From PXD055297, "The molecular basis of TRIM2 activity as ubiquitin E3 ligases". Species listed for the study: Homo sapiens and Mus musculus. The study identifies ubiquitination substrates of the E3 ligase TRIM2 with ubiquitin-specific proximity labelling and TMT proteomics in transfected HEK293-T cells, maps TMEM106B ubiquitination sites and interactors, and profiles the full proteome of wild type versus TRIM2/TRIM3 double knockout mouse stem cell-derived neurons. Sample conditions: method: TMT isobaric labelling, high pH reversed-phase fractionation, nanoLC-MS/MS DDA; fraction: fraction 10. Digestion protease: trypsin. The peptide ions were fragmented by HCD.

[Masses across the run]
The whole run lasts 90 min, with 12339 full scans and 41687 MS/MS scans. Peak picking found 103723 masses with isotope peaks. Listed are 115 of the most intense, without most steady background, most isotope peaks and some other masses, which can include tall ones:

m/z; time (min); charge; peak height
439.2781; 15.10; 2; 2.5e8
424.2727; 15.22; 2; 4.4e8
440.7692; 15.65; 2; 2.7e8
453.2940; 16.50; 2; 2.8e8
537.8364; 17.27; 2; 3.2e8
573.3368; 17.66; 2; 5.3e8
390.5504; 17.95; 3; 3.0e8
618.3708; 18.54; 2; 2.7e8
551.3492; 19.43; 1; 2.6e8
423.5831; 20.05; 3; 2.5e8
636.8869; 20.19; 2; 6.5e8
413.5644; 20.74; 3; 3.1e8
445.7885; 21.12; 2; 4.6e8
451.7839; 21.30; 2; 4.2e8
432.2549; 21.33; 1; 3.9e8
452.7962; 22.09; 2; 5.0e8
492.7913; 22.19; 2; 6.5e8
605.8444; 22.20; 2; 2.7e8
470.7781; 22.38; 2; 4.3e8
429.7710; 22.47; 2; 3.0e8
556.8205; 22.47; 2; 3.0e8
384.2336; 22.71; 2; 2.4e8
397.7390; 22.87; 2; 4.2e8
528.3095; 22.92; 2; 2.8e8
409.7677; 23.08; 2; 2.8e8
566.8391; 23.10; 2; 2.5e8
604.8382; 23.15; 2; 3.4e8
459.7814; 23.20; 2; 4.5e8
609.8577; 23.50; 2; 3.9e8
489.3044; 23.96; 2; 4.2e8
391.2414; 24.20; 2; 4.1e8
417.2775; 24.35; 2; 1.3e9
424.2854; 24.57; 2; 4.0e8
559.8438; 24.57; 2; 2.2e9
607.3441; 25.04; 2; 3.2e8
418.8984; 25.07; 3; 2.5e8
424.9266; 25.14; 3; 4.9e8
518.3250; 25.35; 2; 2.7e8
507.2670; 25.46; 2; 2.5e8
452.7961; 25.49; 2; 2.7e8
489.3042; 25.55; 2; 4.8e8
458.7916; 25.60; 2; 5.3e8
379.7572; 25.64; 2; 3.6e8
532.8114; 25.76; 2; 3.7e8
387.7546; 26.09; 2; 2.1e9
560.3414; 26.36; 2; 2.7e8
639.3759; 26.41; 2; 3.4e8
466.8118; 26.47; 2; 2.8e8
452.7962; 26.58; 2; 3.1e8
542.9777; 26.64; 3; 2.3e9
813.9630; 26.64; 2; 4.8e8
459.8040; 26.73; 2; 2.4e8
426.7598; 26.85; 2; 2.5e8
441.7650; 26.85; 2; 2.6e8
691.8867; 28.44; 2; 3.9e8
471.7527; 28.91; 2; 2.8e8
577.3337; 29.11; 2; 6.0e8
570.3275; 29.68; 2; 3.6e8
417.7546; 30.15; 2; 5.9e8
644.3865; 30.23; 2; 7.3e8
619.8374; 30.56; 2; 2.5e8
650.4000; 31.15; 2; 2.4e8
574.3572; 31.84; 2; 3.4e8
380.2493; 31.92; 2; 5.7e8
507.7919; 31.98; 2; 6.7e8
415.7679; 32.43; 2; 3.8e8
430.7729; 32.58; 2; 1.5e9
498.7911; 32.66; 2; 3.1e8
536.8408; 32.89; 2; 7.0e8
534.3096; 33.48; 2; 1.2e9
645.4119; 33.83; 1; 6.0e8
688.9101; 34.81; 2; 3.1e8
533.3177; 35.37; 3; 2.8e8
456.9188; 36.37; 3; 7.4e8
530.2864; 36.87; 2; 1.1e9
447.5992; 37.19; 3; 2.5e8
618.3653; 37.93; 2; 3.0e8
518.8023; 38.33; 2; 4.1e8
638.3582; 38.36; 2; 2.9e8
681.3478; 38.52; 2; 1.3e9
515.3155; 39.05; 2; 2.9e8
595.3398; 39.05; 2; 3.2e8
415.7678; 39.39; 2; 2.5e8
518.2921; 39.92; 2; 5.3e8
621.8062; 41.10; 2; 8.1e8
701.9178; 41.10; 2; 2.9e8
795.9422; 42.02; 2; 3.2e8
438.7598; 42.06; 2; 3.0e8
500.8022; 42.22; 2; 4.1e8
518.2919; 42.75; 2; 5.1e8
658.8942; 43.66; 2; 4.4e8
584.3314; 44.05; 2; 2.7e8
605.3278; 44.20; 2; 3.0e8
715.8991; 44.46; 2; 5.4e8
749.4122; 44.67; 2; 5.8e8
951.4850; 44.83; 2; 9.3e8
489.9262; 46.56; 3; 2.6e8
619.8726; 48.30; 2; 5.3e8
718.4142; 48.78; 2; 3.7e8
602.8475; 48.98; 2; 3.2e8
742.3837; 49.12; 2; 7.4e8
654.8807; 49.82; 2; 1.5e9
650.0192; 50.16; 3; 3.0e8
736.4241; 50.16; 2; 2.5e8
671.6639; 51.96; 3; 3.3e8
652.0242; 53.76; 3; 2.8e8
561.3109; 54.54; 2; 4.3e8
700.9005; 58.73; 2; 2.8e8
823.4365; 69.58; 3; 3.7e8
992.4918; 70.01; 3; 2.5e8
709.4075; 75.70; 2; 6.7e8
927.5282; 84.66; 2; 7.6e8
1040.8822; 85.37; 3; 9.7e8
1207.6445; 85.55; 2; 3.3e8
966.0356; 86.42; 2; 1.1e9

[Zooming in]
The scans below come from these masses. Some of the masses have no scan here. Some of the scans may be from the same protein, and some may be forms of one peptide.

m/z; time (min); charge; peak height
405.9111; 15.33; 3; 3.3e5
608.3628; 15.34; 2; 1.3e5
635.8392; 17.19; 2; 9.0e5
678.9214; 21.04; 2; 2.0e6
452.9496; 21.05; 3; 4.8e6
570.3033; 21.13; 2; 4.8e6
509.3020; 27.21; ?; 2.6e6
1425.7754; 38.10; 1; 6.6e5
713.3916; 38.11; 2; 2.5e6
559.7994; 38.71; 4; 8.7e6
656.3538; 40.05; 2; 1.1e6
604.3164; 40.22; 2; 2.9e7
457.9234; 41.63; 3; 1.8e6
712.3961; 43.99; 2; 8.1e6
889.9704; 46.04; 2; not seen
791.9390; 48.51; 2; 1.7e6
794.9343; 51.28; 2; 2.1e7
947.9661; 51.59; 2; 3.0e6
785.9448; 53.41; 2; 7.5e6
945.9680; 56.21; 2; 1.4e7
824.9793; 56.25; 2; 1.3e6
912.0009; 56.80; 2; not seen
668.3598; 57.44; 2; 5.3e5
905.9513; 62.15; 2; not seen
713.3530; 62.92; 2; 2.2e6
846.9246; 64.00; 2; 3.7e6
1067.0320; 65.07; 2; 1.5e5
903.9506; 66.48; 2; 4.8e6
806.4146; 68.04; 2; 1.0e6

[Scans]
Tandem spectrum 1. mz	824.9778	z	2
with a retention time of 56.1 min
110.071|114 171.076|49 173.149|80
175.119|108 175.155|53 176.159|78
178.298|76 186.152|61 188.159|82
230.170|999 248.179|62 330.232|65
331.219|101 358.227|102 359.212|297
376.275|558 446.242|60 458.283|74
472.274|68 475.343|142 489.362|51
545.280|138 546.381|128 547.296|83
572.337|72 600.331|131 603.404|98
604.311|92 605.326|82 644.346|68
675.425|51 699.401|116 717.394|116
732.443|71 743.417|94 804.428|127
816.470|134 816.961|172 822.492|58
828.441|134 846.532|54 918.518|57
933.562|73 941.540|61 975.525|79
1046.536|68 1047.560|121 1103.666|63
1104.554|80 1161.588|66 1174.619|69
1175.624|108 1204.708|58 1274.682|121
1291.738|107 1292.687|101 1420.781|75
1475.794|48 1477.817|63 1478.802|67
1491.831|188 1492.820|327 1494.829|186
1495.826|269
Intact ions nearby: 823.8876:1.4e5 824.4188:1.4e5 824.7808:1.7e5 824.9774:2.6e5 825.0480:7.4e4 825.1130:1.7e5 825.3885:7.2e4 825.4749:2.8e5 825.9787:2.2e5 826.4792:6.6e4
Labelled peaks: {"376.28": "y1", "475.34": "y2", "603.40": "y3", "732.44": "y4", "359.21": "b1", "446.24": "b2", "547.30": "b3", "604.31": "b4", "717.39": "b5", "804.43": "b6", "1174.62": "b9", "331.22": "a1", "816.47": "p-NH3^2", "230.17": "intact tag"}
Interpretation: [+229.1629]-ESTGLSLEQVK[+229.1629]
Confidence: firm

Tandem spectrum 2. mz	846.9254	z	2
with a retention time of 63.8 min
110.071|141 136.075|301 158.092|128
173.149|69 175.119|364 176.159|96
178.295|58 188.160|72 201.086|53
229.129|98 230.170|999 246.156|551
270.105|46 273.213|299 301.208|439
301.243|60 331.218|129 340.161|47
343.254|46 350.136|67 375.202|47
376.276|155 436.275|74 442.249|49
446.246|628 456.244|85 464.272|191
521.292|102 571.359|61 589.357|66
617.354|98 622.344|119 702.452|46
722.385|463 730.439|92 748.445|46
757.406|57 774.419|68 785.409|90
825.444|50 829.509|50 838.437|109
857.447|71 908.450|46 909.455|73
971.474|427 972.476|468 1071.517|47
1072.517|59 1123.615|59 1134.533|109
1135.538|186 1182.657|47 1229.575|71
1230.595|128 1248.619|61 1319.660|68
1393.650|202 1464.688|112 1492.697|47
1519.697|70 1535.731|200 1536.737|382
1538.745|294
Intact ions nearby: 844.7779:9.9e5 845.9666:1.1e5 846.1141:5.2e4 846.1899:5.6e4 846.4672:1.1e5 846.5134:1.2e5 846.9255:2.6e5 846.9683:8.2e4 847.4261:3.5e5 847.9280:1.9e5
Labelled peaks: {"175.12": "y1", "246.16": "y2", "375.20": "y3", "722.39": "y6", "908.45": "y8", "1071.52": "y9", "1229.58": "y11", "301.21": "b1", "464.27": "b2", "521.29": "b3", "622.34": "b4", "785.41": "b5", "971.47": "b7", "1134.53": "b8", "158.09": "y1-NH3", "229.13": "y2-NH3", "838.44": "b6-H2O", "273.21": "a1", "436.28": "a2", "757.41": "a5", "201.09": "internal-AE", "350.14": "internal-YAD", "136.08": "Y immonium", "230.17": "intact tag", "972.48": "b7 isotope", "1072.52": "y9 isotope"}
Interpretation: [+229.1629]-AYGTYADYLAEAR
Confidence: firm

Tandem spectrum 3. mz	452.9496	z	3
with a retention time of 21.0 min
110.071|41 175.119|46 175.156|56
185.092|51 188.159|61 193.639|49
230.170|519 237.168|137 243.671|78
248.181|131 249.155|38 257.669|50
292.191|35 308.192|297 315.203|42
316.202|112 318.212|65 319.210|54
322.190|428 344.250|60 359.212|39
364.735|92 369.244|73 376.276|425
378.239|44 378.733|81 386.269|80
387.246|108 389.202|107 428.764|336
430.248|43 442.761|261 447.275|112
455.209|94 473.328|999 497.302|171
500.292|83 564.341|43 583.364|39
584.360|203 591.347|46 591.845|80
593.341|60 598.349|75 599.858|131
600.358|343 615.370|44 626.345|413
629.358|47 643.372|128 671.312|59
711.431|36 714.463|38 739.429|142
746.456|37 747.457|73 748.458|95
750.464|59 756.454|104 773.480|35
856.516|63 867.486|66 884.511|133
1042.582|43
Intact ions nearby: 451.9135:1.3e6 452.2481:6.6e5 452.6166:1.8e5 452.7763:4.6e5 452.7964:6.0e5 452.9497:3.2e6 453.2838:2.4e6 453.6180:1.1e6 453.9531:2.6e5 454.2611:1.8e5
Labelled peaks: {"376.28": "y1", "473.33": "y2", "237.17": "y2^2", "386.27": "b1", "193.64": "b1^2", "257.67": "b2^2", "643.37": "b3", "322.19": "b3^2", "756.45": "b4", "378.73": "b4^2", "884.51": "b5", "442.76": "b5^2", "584.36": "y3-NH3", "497.30": "b2-NH3", "249.16": "b2-NH3^2", "626.35": "b3-NH3", "739.43": "b4-NH3", "867.49": "b5-NH3", "856.52": "a5", "447.28": "p-NH3^3", "230.17": "intact tag"}
Interpretation: [+229.1629]-RQELQPK[+229.1629]
Confidence: firm

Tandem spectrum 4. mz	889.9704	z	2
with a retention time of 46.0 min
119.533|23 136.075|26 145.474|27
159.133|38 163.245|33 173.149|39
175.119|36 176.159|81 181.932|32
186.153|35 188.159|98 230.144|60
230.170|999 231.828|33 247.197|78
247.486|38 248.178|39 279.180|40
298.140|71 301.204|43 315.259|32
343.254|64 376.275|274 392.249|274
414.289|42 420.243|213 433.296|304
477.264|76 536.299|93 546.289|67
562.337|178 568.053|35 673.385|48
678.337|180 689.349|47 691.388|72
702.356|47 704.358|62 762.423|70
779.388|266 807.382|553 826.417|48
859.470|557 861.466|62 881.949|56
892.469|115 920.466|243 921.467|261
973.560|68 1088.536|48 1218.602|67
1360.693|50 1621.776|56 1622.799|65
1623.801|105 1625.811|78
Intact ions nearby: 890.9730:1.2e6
Labelled peaks: {"376.28": "y1", "433.30": "y2", "562.34": "y3", "691.39": "y4", "762.42": "y5", "859.47": "y6", "420.24": "b1", "477.26": "b2", "678.34": "b4", "807.38": "b5", "920.47": "b6", "546.29": "b3-H2O", "392.25": "a1", "536.30": "a3", "779.39": "a5", "892.47": "a6", "298.14": "internal-PAE", "230.17": "intact tag", "921.47": "b6 isotope"}
Interpretation: [+229.1629]-W[+3.9949]GSNELPAEEGK[+229.1629]
Confidence: good

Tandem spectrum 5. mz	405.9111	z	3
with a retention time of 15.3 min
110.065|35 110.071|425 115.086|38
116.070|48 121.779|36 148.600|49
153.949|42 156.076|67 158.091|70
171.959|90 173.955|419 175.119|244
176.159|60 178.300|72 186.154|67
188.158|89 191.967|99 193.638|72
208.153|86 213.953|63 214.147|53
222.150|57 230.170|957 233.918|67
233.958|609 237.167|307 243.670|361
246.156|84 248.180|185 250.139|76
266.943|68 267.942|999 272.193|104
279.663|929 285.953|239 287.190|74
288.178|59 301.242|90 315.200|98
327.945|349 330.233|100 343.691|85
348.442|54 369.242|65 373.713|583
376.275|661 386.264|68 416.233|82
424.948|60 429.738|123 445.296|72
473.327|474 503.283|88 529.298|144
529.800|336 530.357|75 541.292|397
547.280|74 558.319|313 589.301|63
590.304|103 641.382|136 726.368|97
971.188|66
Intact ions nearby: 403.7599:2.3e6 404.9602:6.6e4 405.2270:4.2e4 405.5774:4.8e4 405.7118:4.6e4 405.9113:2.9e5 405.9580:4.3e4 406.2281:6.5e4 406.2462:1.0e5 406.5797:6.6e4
Labelled peaks: {"376.28": "y1", "473.33": "y2", "237.17": "y2^2", "193.64": "b1^2", "222.15": "b2^2", "558.32": "b3", "279.66": "b3^2", "343.69": "b4^2", "641.38": "y4-NH3", "541.29": "b3-NH3", "726.37": "b5-NH3", "230.17": "intact tag"}
Interpretation: [+229.1629]-RGDQGPK[+229.1629]
Confidence: firm

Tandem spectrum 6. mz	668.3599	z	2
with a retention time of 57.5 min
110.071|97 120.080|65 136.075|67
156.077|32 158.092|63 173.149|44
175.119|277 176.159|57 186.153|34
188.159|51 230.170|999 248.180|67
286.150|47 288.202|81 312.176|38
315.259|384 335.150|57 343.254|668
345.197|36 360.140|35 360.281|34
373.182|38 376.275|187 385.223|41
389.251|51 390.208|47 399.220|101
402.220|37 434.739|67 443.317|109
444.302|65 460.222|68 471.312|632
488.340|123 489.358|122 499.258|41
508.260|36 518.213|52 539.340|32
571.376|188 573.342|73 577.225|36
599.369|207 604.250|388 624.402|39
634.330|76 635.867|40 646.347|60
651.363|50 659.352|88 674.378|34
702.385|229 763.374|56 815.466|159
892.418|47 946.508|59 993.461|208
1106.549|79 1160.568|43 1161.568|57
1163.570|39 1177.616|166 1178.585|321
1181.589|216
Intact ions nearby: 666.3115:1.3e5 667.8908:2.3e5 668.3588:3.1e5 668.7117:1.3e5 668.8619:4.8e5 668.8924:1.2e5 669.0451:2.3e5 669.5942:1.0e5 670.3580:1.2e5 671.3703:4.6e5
Labelled peaks: {"175.12": "y1", "390.21": "y4", "634.33": "y6", "763.37": "y7", "892.42": "y8", "993.46": "y9", "343.25": "b1", "444.30": "b2", "573.34": "b3", "702.39": "b4", "815.47": "b5", "946.51": "b6", "158.09": "y1-NH3", "286.15": "y3-NH3", "373.18": "y4-NH3", "315.26": "a1", "659.35": "p-H2O^2", "360.14": "internal-TEE", "230.17": "intact tag"}
Interpretation: [+229.1629]-ITEEIMSGAR
Confidence: firm

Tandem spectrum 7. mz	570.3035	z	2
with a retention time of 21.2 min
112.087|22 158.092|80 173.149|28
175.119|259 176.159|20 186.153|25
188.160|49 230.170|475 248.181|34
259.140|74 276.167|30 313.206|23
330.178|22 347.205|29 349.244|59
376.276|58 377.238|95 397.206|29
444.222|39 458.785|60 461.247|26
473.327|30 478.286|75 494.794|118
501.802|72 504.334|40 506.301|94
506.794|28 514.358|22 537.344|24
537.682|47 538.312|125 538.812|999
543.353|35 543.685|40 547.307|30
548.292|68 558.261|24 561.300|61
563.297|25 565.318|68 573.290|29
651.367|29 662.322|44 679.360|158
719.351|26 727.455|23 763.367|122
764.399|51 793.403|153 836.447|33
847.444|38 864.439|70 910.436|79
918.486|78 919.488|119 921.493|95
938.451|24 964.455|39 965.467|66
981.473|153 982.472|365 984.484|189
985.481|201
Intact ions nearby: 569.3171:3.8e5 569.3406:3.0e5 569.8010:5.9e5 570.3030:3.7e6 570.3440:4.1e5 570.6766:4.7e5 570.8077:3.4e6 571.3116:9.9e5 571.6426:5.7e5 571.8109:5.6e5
Labelled peaks: {"175.12": "y1", "276.17": "y2", "347.21": "y3", "461.25": "y4", "662.32": "y6", "763.37": "y7", "377.24": "b1", "478.29": "b2", "565.32": "b3", "679.36": "b4", "793.40": "b5", "864.44": "b6", "158.09": "y1-NH3", "259.14": "y2-NH3", "330.18": "y3-NH3", "444.22": "y4-NH3", "558.26": "y5-NH3", "547.31": "b3-H2O", "349.24": "a1", "651.37": "a4", "836.45": "a6", "561.30": "p-H2O^2", "112.09": "R-NH3 immonium", "230.17": "intact tag"}
Interpretation: [+229.1629]-FTSNNATR
Confidence: firm

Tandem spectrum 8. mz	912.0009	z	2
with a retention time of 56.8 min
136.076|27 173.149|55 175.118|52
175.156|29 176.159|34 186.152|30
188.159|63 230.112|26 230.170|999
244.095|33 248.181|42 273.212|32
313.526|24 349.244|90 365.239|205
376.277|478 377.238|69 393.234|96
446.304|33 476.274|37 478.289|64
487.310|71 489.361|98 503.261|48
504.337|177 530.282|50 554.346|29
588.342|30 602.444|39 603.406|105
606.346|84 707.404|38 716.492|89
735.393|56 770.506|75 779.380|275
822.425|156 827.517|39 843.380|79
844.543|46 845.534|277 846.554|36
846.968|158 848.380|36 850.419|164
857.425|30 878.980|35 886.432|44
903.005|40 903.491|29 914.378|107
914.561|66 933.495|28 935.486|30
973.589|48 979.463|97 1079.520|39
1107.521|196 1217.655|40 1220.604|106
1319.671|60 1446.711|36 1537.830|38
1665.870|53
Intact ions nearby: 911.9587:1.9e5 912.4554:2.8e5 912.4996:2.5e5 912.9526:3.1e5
Labelled peaks: {"376.28": "y1", "504.34": "y2", "603.41": "y3", "716.49": "y4", "844.54": "y5", "973.59": "y6", "1217.66": "y8", "377.24": "b1", "478.29": "b2", "606.35": "b3", "735.39": "b4", "850.42": "b5", "979.46": "b6", "1107.52": "b7", "1220.60": "b8", "1319.67": "b9", "487.31": "y2-NH3", "827.52": "y5-NH3", "588.34": "b3-H2O", "349.24": "a1", "822.43": "a5", "1079.52": "a7", "903.01": "p-H2O^2", "903.49": "p-NH3^2", "230.17": "intact tag"}
Interpretation: [+229.1629]-FTQEDEQLVQK[+229.1629]
Confidence: firm

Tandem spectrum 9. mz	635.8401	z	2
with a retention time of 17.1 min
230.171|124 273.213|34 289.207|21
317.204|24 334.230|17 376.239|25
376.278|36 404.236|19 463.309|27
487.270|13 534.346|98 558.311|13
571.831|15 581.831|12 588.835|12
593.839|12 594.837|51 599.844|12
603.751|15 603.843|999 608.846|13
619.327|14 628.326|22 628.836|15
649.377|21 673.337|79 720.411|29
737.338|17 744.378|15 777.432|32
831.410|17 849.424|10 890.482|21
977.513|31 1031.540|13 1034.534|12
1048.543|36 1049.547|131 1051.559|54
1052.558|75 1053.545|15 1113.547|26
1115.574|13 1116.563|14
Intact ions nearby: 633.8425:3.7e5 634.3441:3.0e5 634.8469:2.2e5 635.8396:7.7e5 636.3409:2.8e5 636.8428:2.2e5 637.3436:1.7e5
Labelled peaks: {"376.28": "y1", "463.31": "y2", "534.35": "y3", "649.38": "y4", "720.41": "y5", "317.20": "b1", "404.24": "b2", "737.34": "b5", "890.48": "y7-CH4SO", "487.27": "b3-CH4SO", "558.31": "b4-CH4SO", "673.34": "b5-CH4SO", "744.38": "b6-CH4SO", "831.41": "b7-CH4SO", "289.21": "a1", "376.24": "a2", "603.84": "p-CH4SO^2", "230.17": "intact tag"}
Interpretation: [+229.1629]-SSM[+15.9949]ADASK[+229.1629]
Confidence: good

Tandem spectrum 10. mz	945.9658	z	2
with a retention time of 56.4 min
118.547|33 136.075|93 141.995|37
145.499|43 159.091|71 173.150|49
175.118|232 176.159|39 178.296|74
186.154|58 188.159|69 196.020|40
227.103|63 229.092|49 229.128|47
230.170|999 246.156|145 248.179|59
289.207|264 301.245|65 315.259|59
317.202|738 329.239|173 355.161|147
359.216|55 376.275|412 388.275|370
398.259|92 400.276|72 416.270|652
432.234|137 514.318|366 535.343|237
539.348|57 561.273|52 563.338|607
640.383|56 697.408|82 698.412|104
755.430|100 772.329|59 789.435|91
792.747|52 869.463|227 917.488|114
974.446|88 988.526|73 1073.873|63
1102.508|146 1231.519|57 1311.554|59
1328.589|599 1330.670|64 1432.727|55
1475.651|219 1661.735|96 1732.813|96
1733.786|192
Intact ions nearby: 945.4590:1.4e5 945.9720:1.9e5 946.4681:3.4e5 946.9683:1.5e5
Labelled peaks: {"175.12": "y1", "246.16": "y2", "432.23": "y3", "561.27": "y4", "974.45": "y8", "1102.51": "y9", "1328.59": "y11", "1475.65": "y12", "317.20": "b1", "416.27": "b2", "563.34": "b3", "789.44": "b5", "917.49": "b6", "988.53": "b7", "1330.67": "b10", "229.13": "y2-NH3", "772.33": "y6-NH3", "1311.55": "y11-NH3", "398.26": "b2-H2O", "289.21": "a1", "388.28": "a2", "535.34": "a3", "227.10": "internal-PE", "229.09": "internal-NN", "355.16": "internal-PEQ", "159.09": "W immonium", "230.17": "intact tag"}
Interpretation: [+229.1629]-SVFPEQANNNEWAR
Confidence: firm

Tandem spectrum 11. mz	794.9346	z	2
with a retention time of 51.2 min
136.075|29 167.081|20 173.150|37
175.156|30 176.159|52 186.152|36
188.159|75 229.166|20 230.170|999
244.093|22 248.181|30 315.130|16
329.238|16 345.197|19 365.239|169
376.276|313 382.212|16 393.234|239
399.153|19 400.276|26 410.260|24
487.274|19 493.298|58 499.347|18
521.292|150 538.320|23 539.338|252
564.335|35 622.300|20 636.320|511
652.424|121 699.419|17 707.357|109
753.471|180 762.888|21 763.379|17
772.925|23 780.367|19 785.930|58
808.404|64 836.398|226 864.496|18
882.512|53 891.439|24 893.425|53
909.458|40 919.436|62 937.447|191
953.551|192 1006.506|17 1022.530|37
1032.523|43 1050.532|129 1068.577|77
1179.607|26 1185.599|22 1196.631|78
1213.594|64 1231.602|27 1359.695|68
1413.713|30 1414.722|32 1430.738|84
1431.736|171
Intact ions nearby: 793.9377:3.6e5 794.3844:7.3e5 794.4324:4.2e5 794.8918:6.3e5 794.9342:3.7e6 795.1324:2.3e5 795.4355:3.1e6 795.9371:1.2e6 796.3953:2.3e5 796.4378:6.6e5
Labelled peaks: {"376.28": "y1", "539.34": "y2", "652.42": "y3", "753.47": "y4", "882.51": "y5", "953.55": "y6", "1068.58": "y7", "1196.63": "y8", "393.23": "b1", "521.29": "b2", "636.32": "b3", "707.36": "b4", "836.40": "b5", "937.45": "b6", "1050.53": "b7", "1213.59": "b8", "864.50": "y5-H2O", "1179.61": "y8-NH3", "919.44": "b6-H2O", "1032.52": "b7-H2O", "365.24": "a1", "493.30": "a2", "808.40": "a5", "909.46": "a6", "1022.53": "a7", "1185.60": "a8", "785.93": "p-H2O^2", "244.09": "internal-QD", "315.13": "internal-QDA", "136.08": "Y immonium", "230.17": "intact tag"}
Interpretation: [+229.1629]-YQDAETLYK[+229.1629]
Confidence: firm

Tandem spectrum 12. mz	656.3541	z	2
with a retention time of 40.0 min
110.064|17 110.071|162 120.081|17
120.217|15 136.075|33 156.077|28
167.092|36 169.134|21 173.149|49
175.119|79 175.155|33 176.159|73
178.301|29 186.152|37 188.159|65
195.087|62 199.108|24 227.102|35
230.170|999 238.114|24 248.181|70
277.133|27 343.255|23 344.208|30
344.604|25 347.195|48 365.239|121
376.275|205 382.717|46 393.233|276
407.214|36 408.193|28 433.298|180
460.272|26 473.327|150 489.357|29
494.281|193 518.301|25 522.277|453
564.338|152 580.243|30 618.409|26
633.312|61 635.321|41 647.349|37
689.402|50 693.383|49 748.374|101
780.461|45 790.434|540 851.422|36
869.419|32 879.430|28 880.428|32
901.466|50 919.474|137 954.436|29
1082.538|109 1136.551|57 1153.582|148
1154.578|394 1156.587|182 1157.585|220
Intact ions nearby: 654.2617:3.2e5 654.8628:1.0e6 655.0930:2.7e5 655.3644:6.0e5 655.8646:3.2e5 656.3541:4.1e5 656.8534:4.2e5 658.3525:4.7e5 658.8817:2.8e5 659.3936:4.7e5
Labelled peaks: {"376.28": "y1", "433.30": "y2", "564.34": "y3", "693.38": "y4", "347.20": "y4^2", "790.43": "y5", "919.47": "y6", "393.23": "b1", "522.28": "b2", "748.37": "b4", "901.47": "y6-H2O", "365.24": "a1", "494.28": "a2", "647.35": "p-H2O^2", "199.11": "internal-EP-CO", "227.10": "internal-EP", "136.08": "Y immonium", "230.17": "intact tag"}
Interpretation: [+229.1629]-YEPEMGK[+229.1629]
Confidence: firm

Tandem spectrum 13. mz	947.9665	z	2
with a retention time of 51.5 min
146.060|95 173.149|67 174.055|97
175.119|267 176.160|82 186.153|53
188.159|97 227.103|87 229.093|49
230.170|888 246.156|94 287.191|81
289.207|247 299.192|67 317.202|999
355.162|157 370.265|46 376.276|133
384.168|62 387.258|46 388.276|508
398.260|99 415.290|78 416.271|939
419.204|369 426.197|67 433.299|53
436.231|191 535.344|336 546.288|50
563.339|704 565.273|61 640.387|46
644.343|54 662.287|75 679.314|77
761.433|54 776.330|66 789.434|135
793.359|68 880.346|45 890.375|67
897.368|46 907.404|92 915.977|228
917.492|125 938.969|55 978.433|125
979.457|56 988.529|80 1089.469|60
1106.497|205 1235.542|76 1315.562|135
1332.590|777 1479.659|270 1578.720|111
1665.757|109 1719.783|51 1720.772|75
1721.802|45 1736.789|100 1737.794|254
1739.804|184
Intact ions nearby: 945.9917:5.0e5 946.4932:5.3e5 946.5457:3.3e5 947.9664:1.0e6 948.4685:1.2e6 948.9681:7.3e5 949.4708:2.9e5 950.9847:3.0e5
Relative to scan 10, the neutral mass is about 4.00 Da heavier. The peaks in common include that scan's b1, b2, b3, b5, b6, b7, y1 and y2. Moved by the same mass: that scan's y3 to 436.23, y4 to 565.27, y8 to 978.43, y9 to 1106.50, y11 to 1332.59.
Labelled peaks: {"175.12": "y1", "246.16": "y2", "436.23": "y3", "565.27": "y4", "679.31": "y5", "793.36": "y6", "907.40": "y7", "978.43": "y8", "1106.50": "y9", "1235.54": "y10", "1332.59": "y11", "1479.66": "y12", "1578.72": "y13", "317.20": "b1", "416.27": "b2", "563.34": "b3", "789.43": "b5", "917.49": "b6", "988.53": "b7", "419.20": "y3-NH3", "662.29": "y5-NH3", "776.33": "y6-NH3", "890.38": "y7-NH3", "1089.47": "y9-NH3", "1315.56": "y11-NH3", "398.26": "b2-H2O", "289.21": "a1", "388.28": "a2", "535.34": "a3", "227.10": "internal-PE", "229.09": "internal-NN", "355.16": "internal-PEQ", "426.20": "internal-PEQA", "230.17": "intact tag"}
Interpretation: [+229.1629]-SVFPEQANNNEW[+3.9949]AR
Confidence: good

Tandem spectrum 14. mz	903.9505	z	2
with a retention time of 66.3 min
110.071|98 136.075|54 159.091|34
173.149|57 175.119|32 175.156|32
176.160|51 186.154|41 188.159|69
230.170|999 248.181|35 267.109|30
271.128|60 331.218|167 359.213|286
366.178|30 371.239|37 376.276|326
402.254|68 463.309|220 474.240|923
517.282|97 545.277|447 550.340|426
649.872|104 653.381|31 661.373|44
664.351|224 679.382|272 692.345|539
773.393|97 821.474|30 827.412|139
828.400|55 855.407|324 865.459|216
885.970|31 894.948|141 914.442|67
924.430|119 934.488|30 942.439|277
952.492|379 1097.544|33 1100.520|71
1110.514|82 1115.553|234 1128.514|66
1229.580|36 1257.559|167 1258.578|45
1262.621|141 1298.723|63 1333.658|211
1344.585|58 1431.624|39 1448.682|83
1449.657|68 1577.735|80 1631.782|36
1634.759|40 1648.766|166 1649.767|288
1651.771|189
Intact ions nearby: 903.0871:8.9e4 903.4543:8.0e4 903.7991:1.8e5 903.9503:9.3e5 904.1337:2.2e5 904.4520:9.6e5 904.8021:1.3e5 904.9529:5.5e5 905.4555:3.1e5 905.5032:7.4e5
Labelled peaks: {"376.28": "y1", "463.31": "y2", "550.34": "y3", "679.38": "y4", "865.46": "y5", "952.49": "y6", "1115.55": "y7", "1262.62": "y8", "1333.66": "y9", "1448.68": "y10", "359.21": "b1", "474.24": "b2", "545.28": "b3", "692.35": "b4", "855.41": "b5", "942.44": "b6", "1128.51": "b7", "1257.56": "b8", "1344.59": "b9", "1431.62": "b10", "661.37": "y4-H2O", "934.49": "y6-H2O", "1097.54": "y7-H2O", "924.43": "b6-H2O", "1110.51": "b7-H2O", "331.22": "a1", "517.28": "a3", "664.35": "a4", "827.41": "a5", "914.44": "a6", "1100.52": "a7", "894.95": "p-H2O^2", "136.08": "Y immonium", "159.09": "W immonium", "230.17": "intact tag"}
Interpretation: [+229.1629]-EDAFYSWESSK[+229.1629]
Confidence: firm

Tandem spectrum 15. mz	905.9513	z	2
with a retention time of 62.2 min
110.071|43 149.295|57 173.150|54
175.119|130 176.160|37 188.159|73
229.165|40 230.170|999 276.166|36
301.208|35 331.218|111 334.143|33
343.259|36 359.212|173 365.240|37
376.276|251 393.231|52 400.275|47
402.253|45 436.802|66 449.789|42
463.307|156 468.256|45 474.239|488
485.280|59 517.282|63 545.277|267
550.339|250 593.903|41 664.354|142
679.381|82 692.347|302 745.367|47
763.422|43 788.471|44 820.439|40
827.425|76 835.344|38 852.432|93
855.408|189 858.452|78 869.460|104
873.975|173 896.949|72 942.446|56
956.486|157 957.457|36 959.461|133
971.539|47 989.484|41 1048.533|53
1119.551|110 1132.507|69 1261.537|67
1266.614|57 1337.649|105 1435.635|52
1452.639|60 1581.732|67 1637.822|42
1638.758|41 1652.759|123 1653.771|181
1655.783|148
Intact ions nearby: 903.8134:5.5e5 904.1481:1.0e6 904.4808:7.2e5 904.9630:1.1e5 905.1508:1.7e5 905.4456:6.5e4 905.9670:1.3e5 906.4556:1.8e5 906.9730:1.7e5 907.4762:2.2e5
Compared with scan 14, the neutral mass is about 4.00 Da heavier. Shared peaks include scan 14's b3, b4, b5, b6, y1, y2, y3 and y4. Shifted by that mass: scan 14's b7 to 1132.51, b10 to 1435.64, y5 to 869.46, y6 to 956.49, y7 to 1119.55.
Labelled peaks: {"376.28": "y1", "463.31": "y2", "550.34": "y3", "679.38": "y4", "869.46": "y5", "956.49": "y6", "1119.55": "y7", "1266.61": "y8", "1337.65": "y9", "359.21": "b1", "474.24": "b2", "545.28": "b3", "692.35": "b4", "855.41": "b5", "942.45": "b6", "1132.51": "b7", "1435.64": "b10", "852.43": "y5-NH3", "331.22": "a1", "517.28": "a3", "664.35": "a4", "896.95": "p-H2O^2", "230.17": "intact tag"}
Interpretation: [+229.1629]-EDAFYSW[+3.9949]ESSK[+229.1629]
Confidence: good

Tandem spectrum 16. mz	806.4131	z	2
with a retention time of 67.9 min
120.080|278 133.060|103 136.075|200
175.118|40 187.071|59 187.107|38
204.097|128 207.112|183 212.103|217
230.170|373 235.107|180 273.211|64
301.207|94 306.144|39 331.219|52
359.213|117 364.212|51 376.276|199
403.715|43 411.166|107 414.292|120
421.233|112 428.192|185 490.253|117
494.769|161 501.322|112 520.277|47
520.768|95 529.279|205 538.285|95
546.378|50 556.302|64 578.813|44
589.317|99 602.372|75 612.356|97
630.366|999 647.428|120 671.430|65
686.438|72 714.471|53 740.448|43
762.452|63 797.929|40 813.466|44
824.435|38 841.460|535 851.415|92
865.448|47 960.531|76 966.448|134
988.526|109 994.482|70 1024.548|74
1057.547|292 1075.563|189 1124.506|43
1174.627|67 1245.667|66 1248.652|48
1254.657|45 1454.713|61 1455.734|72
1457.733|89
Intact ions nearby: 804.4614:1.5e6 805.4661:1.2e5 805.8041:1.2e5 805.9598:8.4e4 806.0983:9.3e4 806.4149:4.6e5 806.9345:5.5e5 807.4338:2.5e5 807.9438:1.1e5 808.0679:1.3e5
Labelled peaks: {"133.06": "y1", "204.10": "y2", "301.21": "b1", "414.29": "b2", "501.32": "b3", "630.37": "b4", "841.46": "b6", "988.53": "b7", "1075.56": "b8", "1174.63": "b9", "1245.67": "b10", "187.07": "y2-NH3", "612.36": "b4-H2O", "824.44": "b6-NH3", "1057.55": "b8-H2O", "273.21": "a1", "602.37": "a4", "813.47": "a6", "960.53": "a7", "187.11": "internal-SV", "207.11": "internal-FS-CO", "212.10": "internal-PN", "235.11": "internal-FS", "306.14": "internal-AYA", "120.08": "F immonium", "136.08": "Y immonium", "230.17": "intact tag"}
Interpretation: [+229.1629]-AISEPNFSVAYAN
Confidence: firm

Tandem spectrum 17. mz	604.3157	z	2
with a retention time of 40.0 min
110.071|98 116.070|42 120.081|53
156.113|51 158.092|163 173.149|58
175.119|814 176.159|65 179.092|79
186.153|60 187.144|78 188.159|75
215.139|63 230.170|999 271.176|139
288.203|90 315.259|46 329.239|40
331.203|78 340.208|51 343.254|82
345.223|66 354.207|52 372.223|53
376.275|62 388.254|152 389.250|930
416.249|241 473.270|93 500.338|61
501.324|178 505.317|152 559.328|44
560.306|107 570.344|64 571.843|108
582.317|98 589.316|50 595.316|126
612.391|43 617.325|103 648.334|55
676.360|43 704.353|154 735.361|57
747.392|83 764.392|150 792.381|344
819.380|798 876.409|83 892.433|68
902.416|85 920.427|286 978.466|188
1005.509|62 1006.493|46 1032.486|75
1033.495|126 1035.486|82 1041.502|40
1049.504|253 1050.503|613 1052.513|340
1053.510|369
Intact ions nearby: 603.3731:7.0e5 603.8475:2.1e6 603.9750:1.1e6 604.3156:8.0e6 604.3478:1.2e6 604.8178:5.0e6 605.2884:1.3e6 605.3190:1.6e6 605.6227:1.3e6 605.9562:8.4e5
Labelled peaks: {"175.12": "y1", "288.20": "y2", "389.25": "y3", "648.33": "y6", "735.36": "y7", "792.38": "y8", "416.25": "b1", "473.27": "b2", "560.31": "b3", "617.33": "b4", "704.35": "b5", "819.38": "b6", "920.43": "b7", "158.09": "y1-NH3", "271.18": "y2-NH3", "372.22": "y3-NH3", "902.42": "b7-H2O", "388.25": "a1", "676.36": "a5", "892.43": "a7", "595.32": "p-H2O^2", "187.14": "internal-TL-CO", "215.14": "internal-TL", "230.17": "intact tag"}
Interpretation: [+229.1629]-WGSGSDTLR
Confidence: firm

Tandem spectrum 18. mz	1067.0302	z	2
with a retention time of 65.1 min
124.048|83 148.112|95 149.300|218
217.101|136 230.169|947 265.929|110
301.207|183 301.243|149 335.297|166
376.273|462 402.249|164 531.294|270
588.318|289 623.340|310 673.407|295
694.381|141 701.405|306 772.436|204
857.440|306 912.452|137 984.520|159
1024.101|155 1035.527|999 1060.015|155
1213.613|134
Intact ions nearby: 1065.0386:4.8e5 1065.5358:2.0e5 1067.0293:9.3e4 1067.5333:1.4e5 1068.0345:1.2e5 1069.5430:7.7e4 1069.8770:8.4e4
Labelled peaks: {"376.27": "y1", "623.34": "y3", "694.38": "y4", "857.44": "y5", "301.21": "b1", "402.25": "b2", "531.29": "b3", "588.32": "b4", "701.41": "b5", "772.44": "b6", "984.52": "b8-CH4SO", "673.41": "a5", "230.17": "intact tag"}
Interpretation: [+229.1629]-ATEGIAM[+15.9949]EIDYASC[+57.0215]K[+229.1629]
Confidence: firm

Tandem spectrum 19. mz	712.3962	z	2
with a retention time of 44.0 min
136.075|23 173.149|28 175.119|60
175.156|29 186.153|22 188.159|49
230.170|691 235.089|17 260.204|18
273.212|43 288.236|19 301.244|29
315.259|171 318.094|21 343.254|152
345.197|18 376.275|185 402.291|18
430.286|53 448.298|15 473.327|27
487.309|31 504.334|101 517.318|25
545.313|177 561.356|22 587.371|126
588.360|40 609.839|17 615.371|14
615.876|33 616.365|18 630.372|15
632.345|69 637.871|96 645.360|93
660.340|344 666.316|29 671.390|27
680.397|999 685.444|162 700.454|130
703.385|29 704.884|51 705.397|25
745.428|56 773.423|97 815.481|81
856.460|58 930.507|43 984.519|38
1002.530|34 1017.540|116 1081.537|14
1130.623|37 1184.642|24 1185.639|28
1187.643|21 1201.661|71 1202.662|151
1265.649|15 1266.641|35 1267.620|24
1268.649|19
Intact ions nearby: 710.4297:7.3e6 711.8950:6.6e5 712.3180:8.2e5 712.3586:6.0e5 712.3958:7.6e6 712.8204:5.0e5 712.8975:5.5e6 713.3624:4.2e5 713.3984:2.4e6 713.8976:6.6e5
Labelled peaks: {"376.28": "y1", "504.33": "y2", "1081.54": "y7", "343.25": "b1", "430.29": "b2", "545.31": "b3", "660.34": "b4", "773.42": "b5", "487.31": "y2-NH3", "587.37": "y3-CH4SO", "700.45": "y4-CH4SO", "815.48": "y5-CH4SO", "930.51": "y6-CH4SO", "1017.54": "y7-CH4SO", "856.46": "b6-CH4SO", "984.52": "b7-CH4SO", "315.26": "a1", "402.29": "a2", "517.32": "a3", "632.35": "a4", "745.43": "a5", "680.40": "p-CH4SO^2", "703.39": "p-H2O^2", "318.09": "internal-SDD", "230.17": "intact tag"}
Interpretation: [+229.1629]-ISDDLM[+15.9949]QK[+229.1629]
Confidence: firm

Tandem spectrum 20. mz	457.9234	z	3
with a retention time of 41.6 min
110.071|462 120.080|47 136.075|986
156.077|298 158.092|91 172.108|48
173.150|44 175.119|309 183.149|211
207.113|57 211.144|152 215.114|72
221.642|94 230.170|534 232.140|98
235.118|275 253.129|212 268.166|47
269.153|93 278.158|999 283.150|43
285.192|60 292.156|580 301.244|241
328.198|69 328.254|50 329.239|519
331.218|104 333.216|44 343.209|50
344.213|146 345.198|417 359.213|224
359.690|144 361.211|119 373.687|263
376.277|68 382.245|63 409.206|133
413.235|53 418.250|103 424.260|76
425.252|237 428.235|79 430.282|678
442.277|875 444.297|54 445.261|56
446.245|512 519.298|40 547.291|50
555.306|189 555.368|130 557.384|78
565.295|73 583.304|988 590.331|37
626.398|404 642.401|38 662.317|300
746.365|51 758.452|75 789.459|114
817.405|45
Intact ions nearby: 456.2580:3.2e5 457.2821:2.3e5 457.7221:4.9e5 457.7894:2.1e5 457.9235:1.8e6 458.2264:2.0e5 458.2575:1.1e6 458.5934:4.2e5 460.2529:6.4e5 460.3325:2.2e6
Labelled peaks: {"175.12": "y1", "232.14": "y2", "442.28": "y4", "221.64": "y4^2", "626.40": "y6", "789.46": "y7", "359.21": "b1", "446.25": "b2", "583.30": "b3", "292.16": "b3^2", "746.37": "b4", "373.69": "b4^2", "817.41": "b5", "409.21": "b5^2", "158.09": "y1-NH3", "215.11": "y2-NH3", "328.20": "y3-NH3", "425.25": "y4-NH3", "428.24": "b2-H2O", "565.30": "b3-H2O", "283.15": "b3-H2O^2", "331.22": "a1", "418.25": "a2", "555.31": "a3", "183.15": "internal-LP-CO", "211.14": "internal-LP", "268.17": "internal-PLG", "110.07": "H immonium", "136.08": "Y immonium", "230.17": "intact tag"}
Interpretation: [+229.1629]-ESHYALPLGR
Confidence: firm

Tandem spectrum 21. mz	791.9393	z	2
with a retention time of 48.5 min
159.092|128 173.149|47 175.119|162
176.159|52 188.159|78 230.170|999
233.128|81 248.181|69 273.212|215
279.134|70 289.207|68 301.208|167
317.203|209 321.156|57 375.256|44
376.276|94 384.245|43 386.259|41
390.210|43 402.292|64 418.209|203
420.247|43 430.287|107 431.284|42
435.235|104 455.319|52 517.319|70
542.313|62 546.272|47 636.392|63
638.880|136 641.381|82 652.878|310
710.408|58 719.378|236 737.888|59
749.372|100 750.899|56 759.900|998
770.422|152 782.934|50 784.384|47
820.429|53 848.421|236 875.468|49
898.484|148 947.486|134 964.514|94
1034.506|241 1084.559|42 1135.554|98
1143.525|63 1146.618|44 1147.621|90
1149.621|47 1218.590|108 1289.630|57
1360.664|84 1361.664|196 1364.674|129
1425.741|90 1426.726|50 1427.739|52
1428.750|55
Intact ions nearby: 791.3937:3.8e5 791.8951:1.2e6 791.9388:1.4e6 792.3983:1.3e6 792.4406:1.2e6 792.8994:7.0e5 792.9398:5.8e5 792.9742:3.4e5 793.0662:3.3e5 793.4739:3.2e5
Labelled peaks: none
Interpretation: not identified

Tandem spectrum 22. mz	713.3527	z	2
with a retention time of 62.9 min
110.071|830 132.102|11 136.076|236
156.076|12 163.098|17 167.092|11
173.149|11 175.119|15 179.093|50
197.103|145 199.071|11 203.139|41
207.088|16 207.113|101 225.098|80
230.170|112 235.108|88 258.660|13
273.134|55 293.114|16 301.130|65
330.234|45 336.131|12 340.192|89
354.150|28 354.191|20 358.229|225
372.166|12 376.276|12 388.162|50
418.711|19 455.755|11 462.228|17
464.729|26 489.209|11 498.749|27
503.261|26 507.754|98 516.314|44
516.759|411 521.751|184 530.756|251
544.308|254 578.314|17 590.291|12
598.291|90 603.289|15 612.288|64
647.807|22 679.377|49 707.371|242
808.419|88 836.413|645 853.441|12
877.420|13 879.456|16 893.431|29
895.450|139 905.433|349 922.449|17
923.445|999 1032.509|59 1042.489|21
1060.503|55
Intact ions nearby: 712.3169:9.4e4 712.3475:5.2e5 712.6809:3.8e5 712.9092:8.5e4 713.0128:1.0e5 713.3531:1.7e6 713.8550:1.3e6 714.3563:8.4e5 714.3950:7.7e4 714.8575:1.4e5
Labelled peaks: {"132.10": "y1", "203.14": "y2", "503.26": "y4", "590.29": "y5", "358.23": "b1", "544.31": "b2", "707.37": "b3", "836.41": "b4", "923.45": "b5", "1060.50": "b6", "530.76": "b6^2", "612.29": "b7^2", "647.81": "b8^2", "905.43": "b5-H2O", "1042.49": "b6-H2O", "521.75": "b6-H2O^2", "330.23": "a1", "516.31": "a2", "679.38": "a3", "808.42": "a4", "895.45": "a5", "1032.51": "a6", "197.10": "internal-SH-CO", "207.09": "internal-SH-H2O", "207.11": "internal-YA-CO", "225.10": "internal-SH", "235.11": "internal-YA", "273.13": "internal-HY-CO", "293.11": "internal-YE", "301.13": "internal-HY", "372.17": "internal-HYA", "388.16": "internal-SHY", "110.07": "H immonium", "136.08": "Y immonium", "230.17": "intact tag"}
Interpretation: [+229.1629]-QWYESHYAL
Confidence: firm

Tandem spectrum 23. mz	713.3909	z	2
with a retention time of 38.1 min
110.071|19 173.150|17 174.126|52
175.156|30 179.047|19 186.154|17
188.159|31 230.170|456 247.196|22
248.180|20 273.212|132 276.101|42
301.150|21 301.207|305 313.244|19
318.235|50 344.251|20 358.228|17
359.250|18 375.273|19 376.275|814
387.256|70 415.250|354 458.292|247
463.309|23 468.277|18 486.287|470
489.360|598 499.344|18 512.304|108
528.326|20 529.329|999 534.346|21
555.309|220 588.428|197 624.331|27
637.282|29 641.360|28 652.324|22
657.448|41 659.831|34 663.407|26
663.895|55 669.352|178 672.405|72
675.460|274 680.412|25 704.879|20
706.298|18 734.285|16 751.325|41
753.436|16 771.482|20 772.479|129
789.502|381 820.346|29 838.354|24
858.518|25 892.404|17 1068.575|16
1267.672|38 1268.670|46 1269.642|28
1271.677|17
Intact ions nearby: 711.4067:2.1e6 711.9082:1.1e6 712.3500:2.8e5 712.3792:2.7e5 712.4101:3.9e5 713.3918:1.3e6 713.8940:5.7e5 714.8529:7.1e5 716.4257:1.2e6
Labelled peaks: {"376.28": "y1", "489.36": "y2", "588.43": "y3", "675.46": "y4", "789.50": "y5", "301.21": "b1", "415.25": "b2", "486.29": "b3", "637.28": "b4", "751.33": "b5", "838.35": "b6", "359.25": "y1-NH3", "657.45": "y4-H2O", "772.48": "y5-NH3", "468.28": "b3-H2O", "820.35": "b6-H2O", "273.21": "a1", "387.26": "a2", "458.29": "a3", "704.88": "p-NH3^2", "301.15": "internal-NSV", "230.17": "intact tag"}
Interpretation: [+229.1629]-ANAC[+47.9847]NSVIK[+229.1629]
Confidence: good

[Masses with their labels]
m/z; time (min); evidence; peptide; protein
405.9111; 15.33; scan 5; [+229.1629]-RGDQGPK[+229.1629]; Eif4g1
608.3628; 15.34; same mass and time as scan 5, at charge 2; [+229.1629]-RGDQGPK[+229.1629]; Eif4g1
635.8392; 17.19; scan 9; [+229.1629]-SSM[+15.9949]ADASK[+229.1629]; Sin3a
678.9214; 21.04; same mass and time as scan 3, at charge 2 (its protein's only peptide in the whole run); [+229.1629]-RQELQPK[+229.1629]; Tbcc (rests on one peptide)
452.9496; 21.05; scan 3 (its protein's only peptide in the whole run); [+229.1629]-RQELQPK[+229.1629]; Tbcc (rests on one peptide)
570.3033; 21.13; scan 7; [+229.1629]-FTSNNATR; Psmd3
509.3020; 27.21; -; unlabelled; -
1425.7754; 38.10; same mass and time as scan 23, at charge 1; [+229.1629]-ANAC[+47.9847]NSVIK[+229.1629]; Atp2a2
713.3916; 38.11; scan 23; [+229.1629]-ANAC[+47.9847]NSVIK[+229.1629]; Atp2a2
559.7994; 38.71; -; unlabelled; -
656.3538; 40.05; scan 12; [+229.1629]-YEPEMGK[+229.1629]; Atp2a2 (or a close relative)
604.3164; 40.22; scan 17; [+229.1629]-WGSGSDTLR; Atp2a2 (or a close relative)
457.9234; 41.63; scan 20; [+229.1629]-ESHYALPLGR; Rps8
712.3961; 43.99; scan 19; [+229.1629]-ISDDLM[+15.9949]QK[+229.1629]; Psmd3
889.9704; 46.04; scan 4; [+229.1629]-W[+3.9949]GSNELPAEEGK[+229.1629]; Atp2a2
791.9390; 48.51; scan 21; unlabelled; -
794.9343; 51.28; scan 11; [+229.1629]-YQDAETLYK[+229.1629]; Klc2
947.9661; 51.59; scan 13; [+229.1629]-SVFPEQANNNEW[+3.9949]AR; Psmd3
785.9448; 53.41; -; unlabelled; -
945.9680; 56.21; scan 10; [+229.1629]-SVFPEQANNNEWAR; Psmd3
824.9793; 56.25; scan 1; [+229.1629]-ESTGLSLEQVK[+229.1629]; Atp2a2
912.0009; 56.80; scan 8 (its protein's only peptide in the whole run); [+229.1629]-FTQEDEQLVQK[+229.1629]; Znfx1 (rests on one peptide)
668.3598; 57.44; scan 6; [+229.1629]-ITEEIMSGAR; Eif4g1
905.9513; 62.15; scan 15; [+229.1629]-EDAFYSW[+3.9949]ESSK[+229.1629]; Eif4g1
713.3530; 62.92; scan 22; [+229.1629]-QWYESHYAL; Rps8
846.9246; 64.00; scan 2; [+229.1629]-AYGTYADYLAEAR; Cops7a
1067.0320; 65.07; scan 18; [+229.1629]-ATEGIAM[+15.9949]EIDYASC[+57.0215]K[+229.1629]; Sin3a
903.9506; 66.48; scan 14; [+229.1629]-EDAFYSWESSK[+229.1629]; Eif4g1
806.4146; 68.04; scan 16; [+229.1629]-AISEPNFSVAYAN; Eif4g1

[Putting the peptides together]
- Scans 1, 4, 12, 17 and 23: 5 peptides of Sarcoplasmic/endoplasmic reticulum calcium ATPase 2 (Atp2a2, O55143). These scans cover residues 20-30, 36-47, 122-128, 468-476 and 551-559 of its 1044 residues. 2 of the peptides could also come from a close relative.
- Scans 5, 6, 14, 15 and 16: 4 peptides of Eukaryotic translation initiation factor 4 gamma 1 (Eif4g1, Q6NZJ6). These scans cover residues 199-208, 809-821, 998-1004 and 1557-1567 of its 1600 residues.
- Scans 7, 10, 13 and 19: 3 peptides of 26S proteasome non-ATPase regulatory subunit 3 (Psmd3, P14685). These scans cover residues 117-124, 183-190 and 270-283 of its 530 residues.
- Scans 9 and 18: 2 peptides of Paired amphipathic helix protein Sin3a (Sin3a, Q60520). These scans cover residues 451-458 and 539-553 of its 1274 residues.
- Scans 20 and 22: 2 peptides of Small ribosomal subunit protein eS8 (Rps8, P62242). These scans cover residues 111-123 of its 208 residues.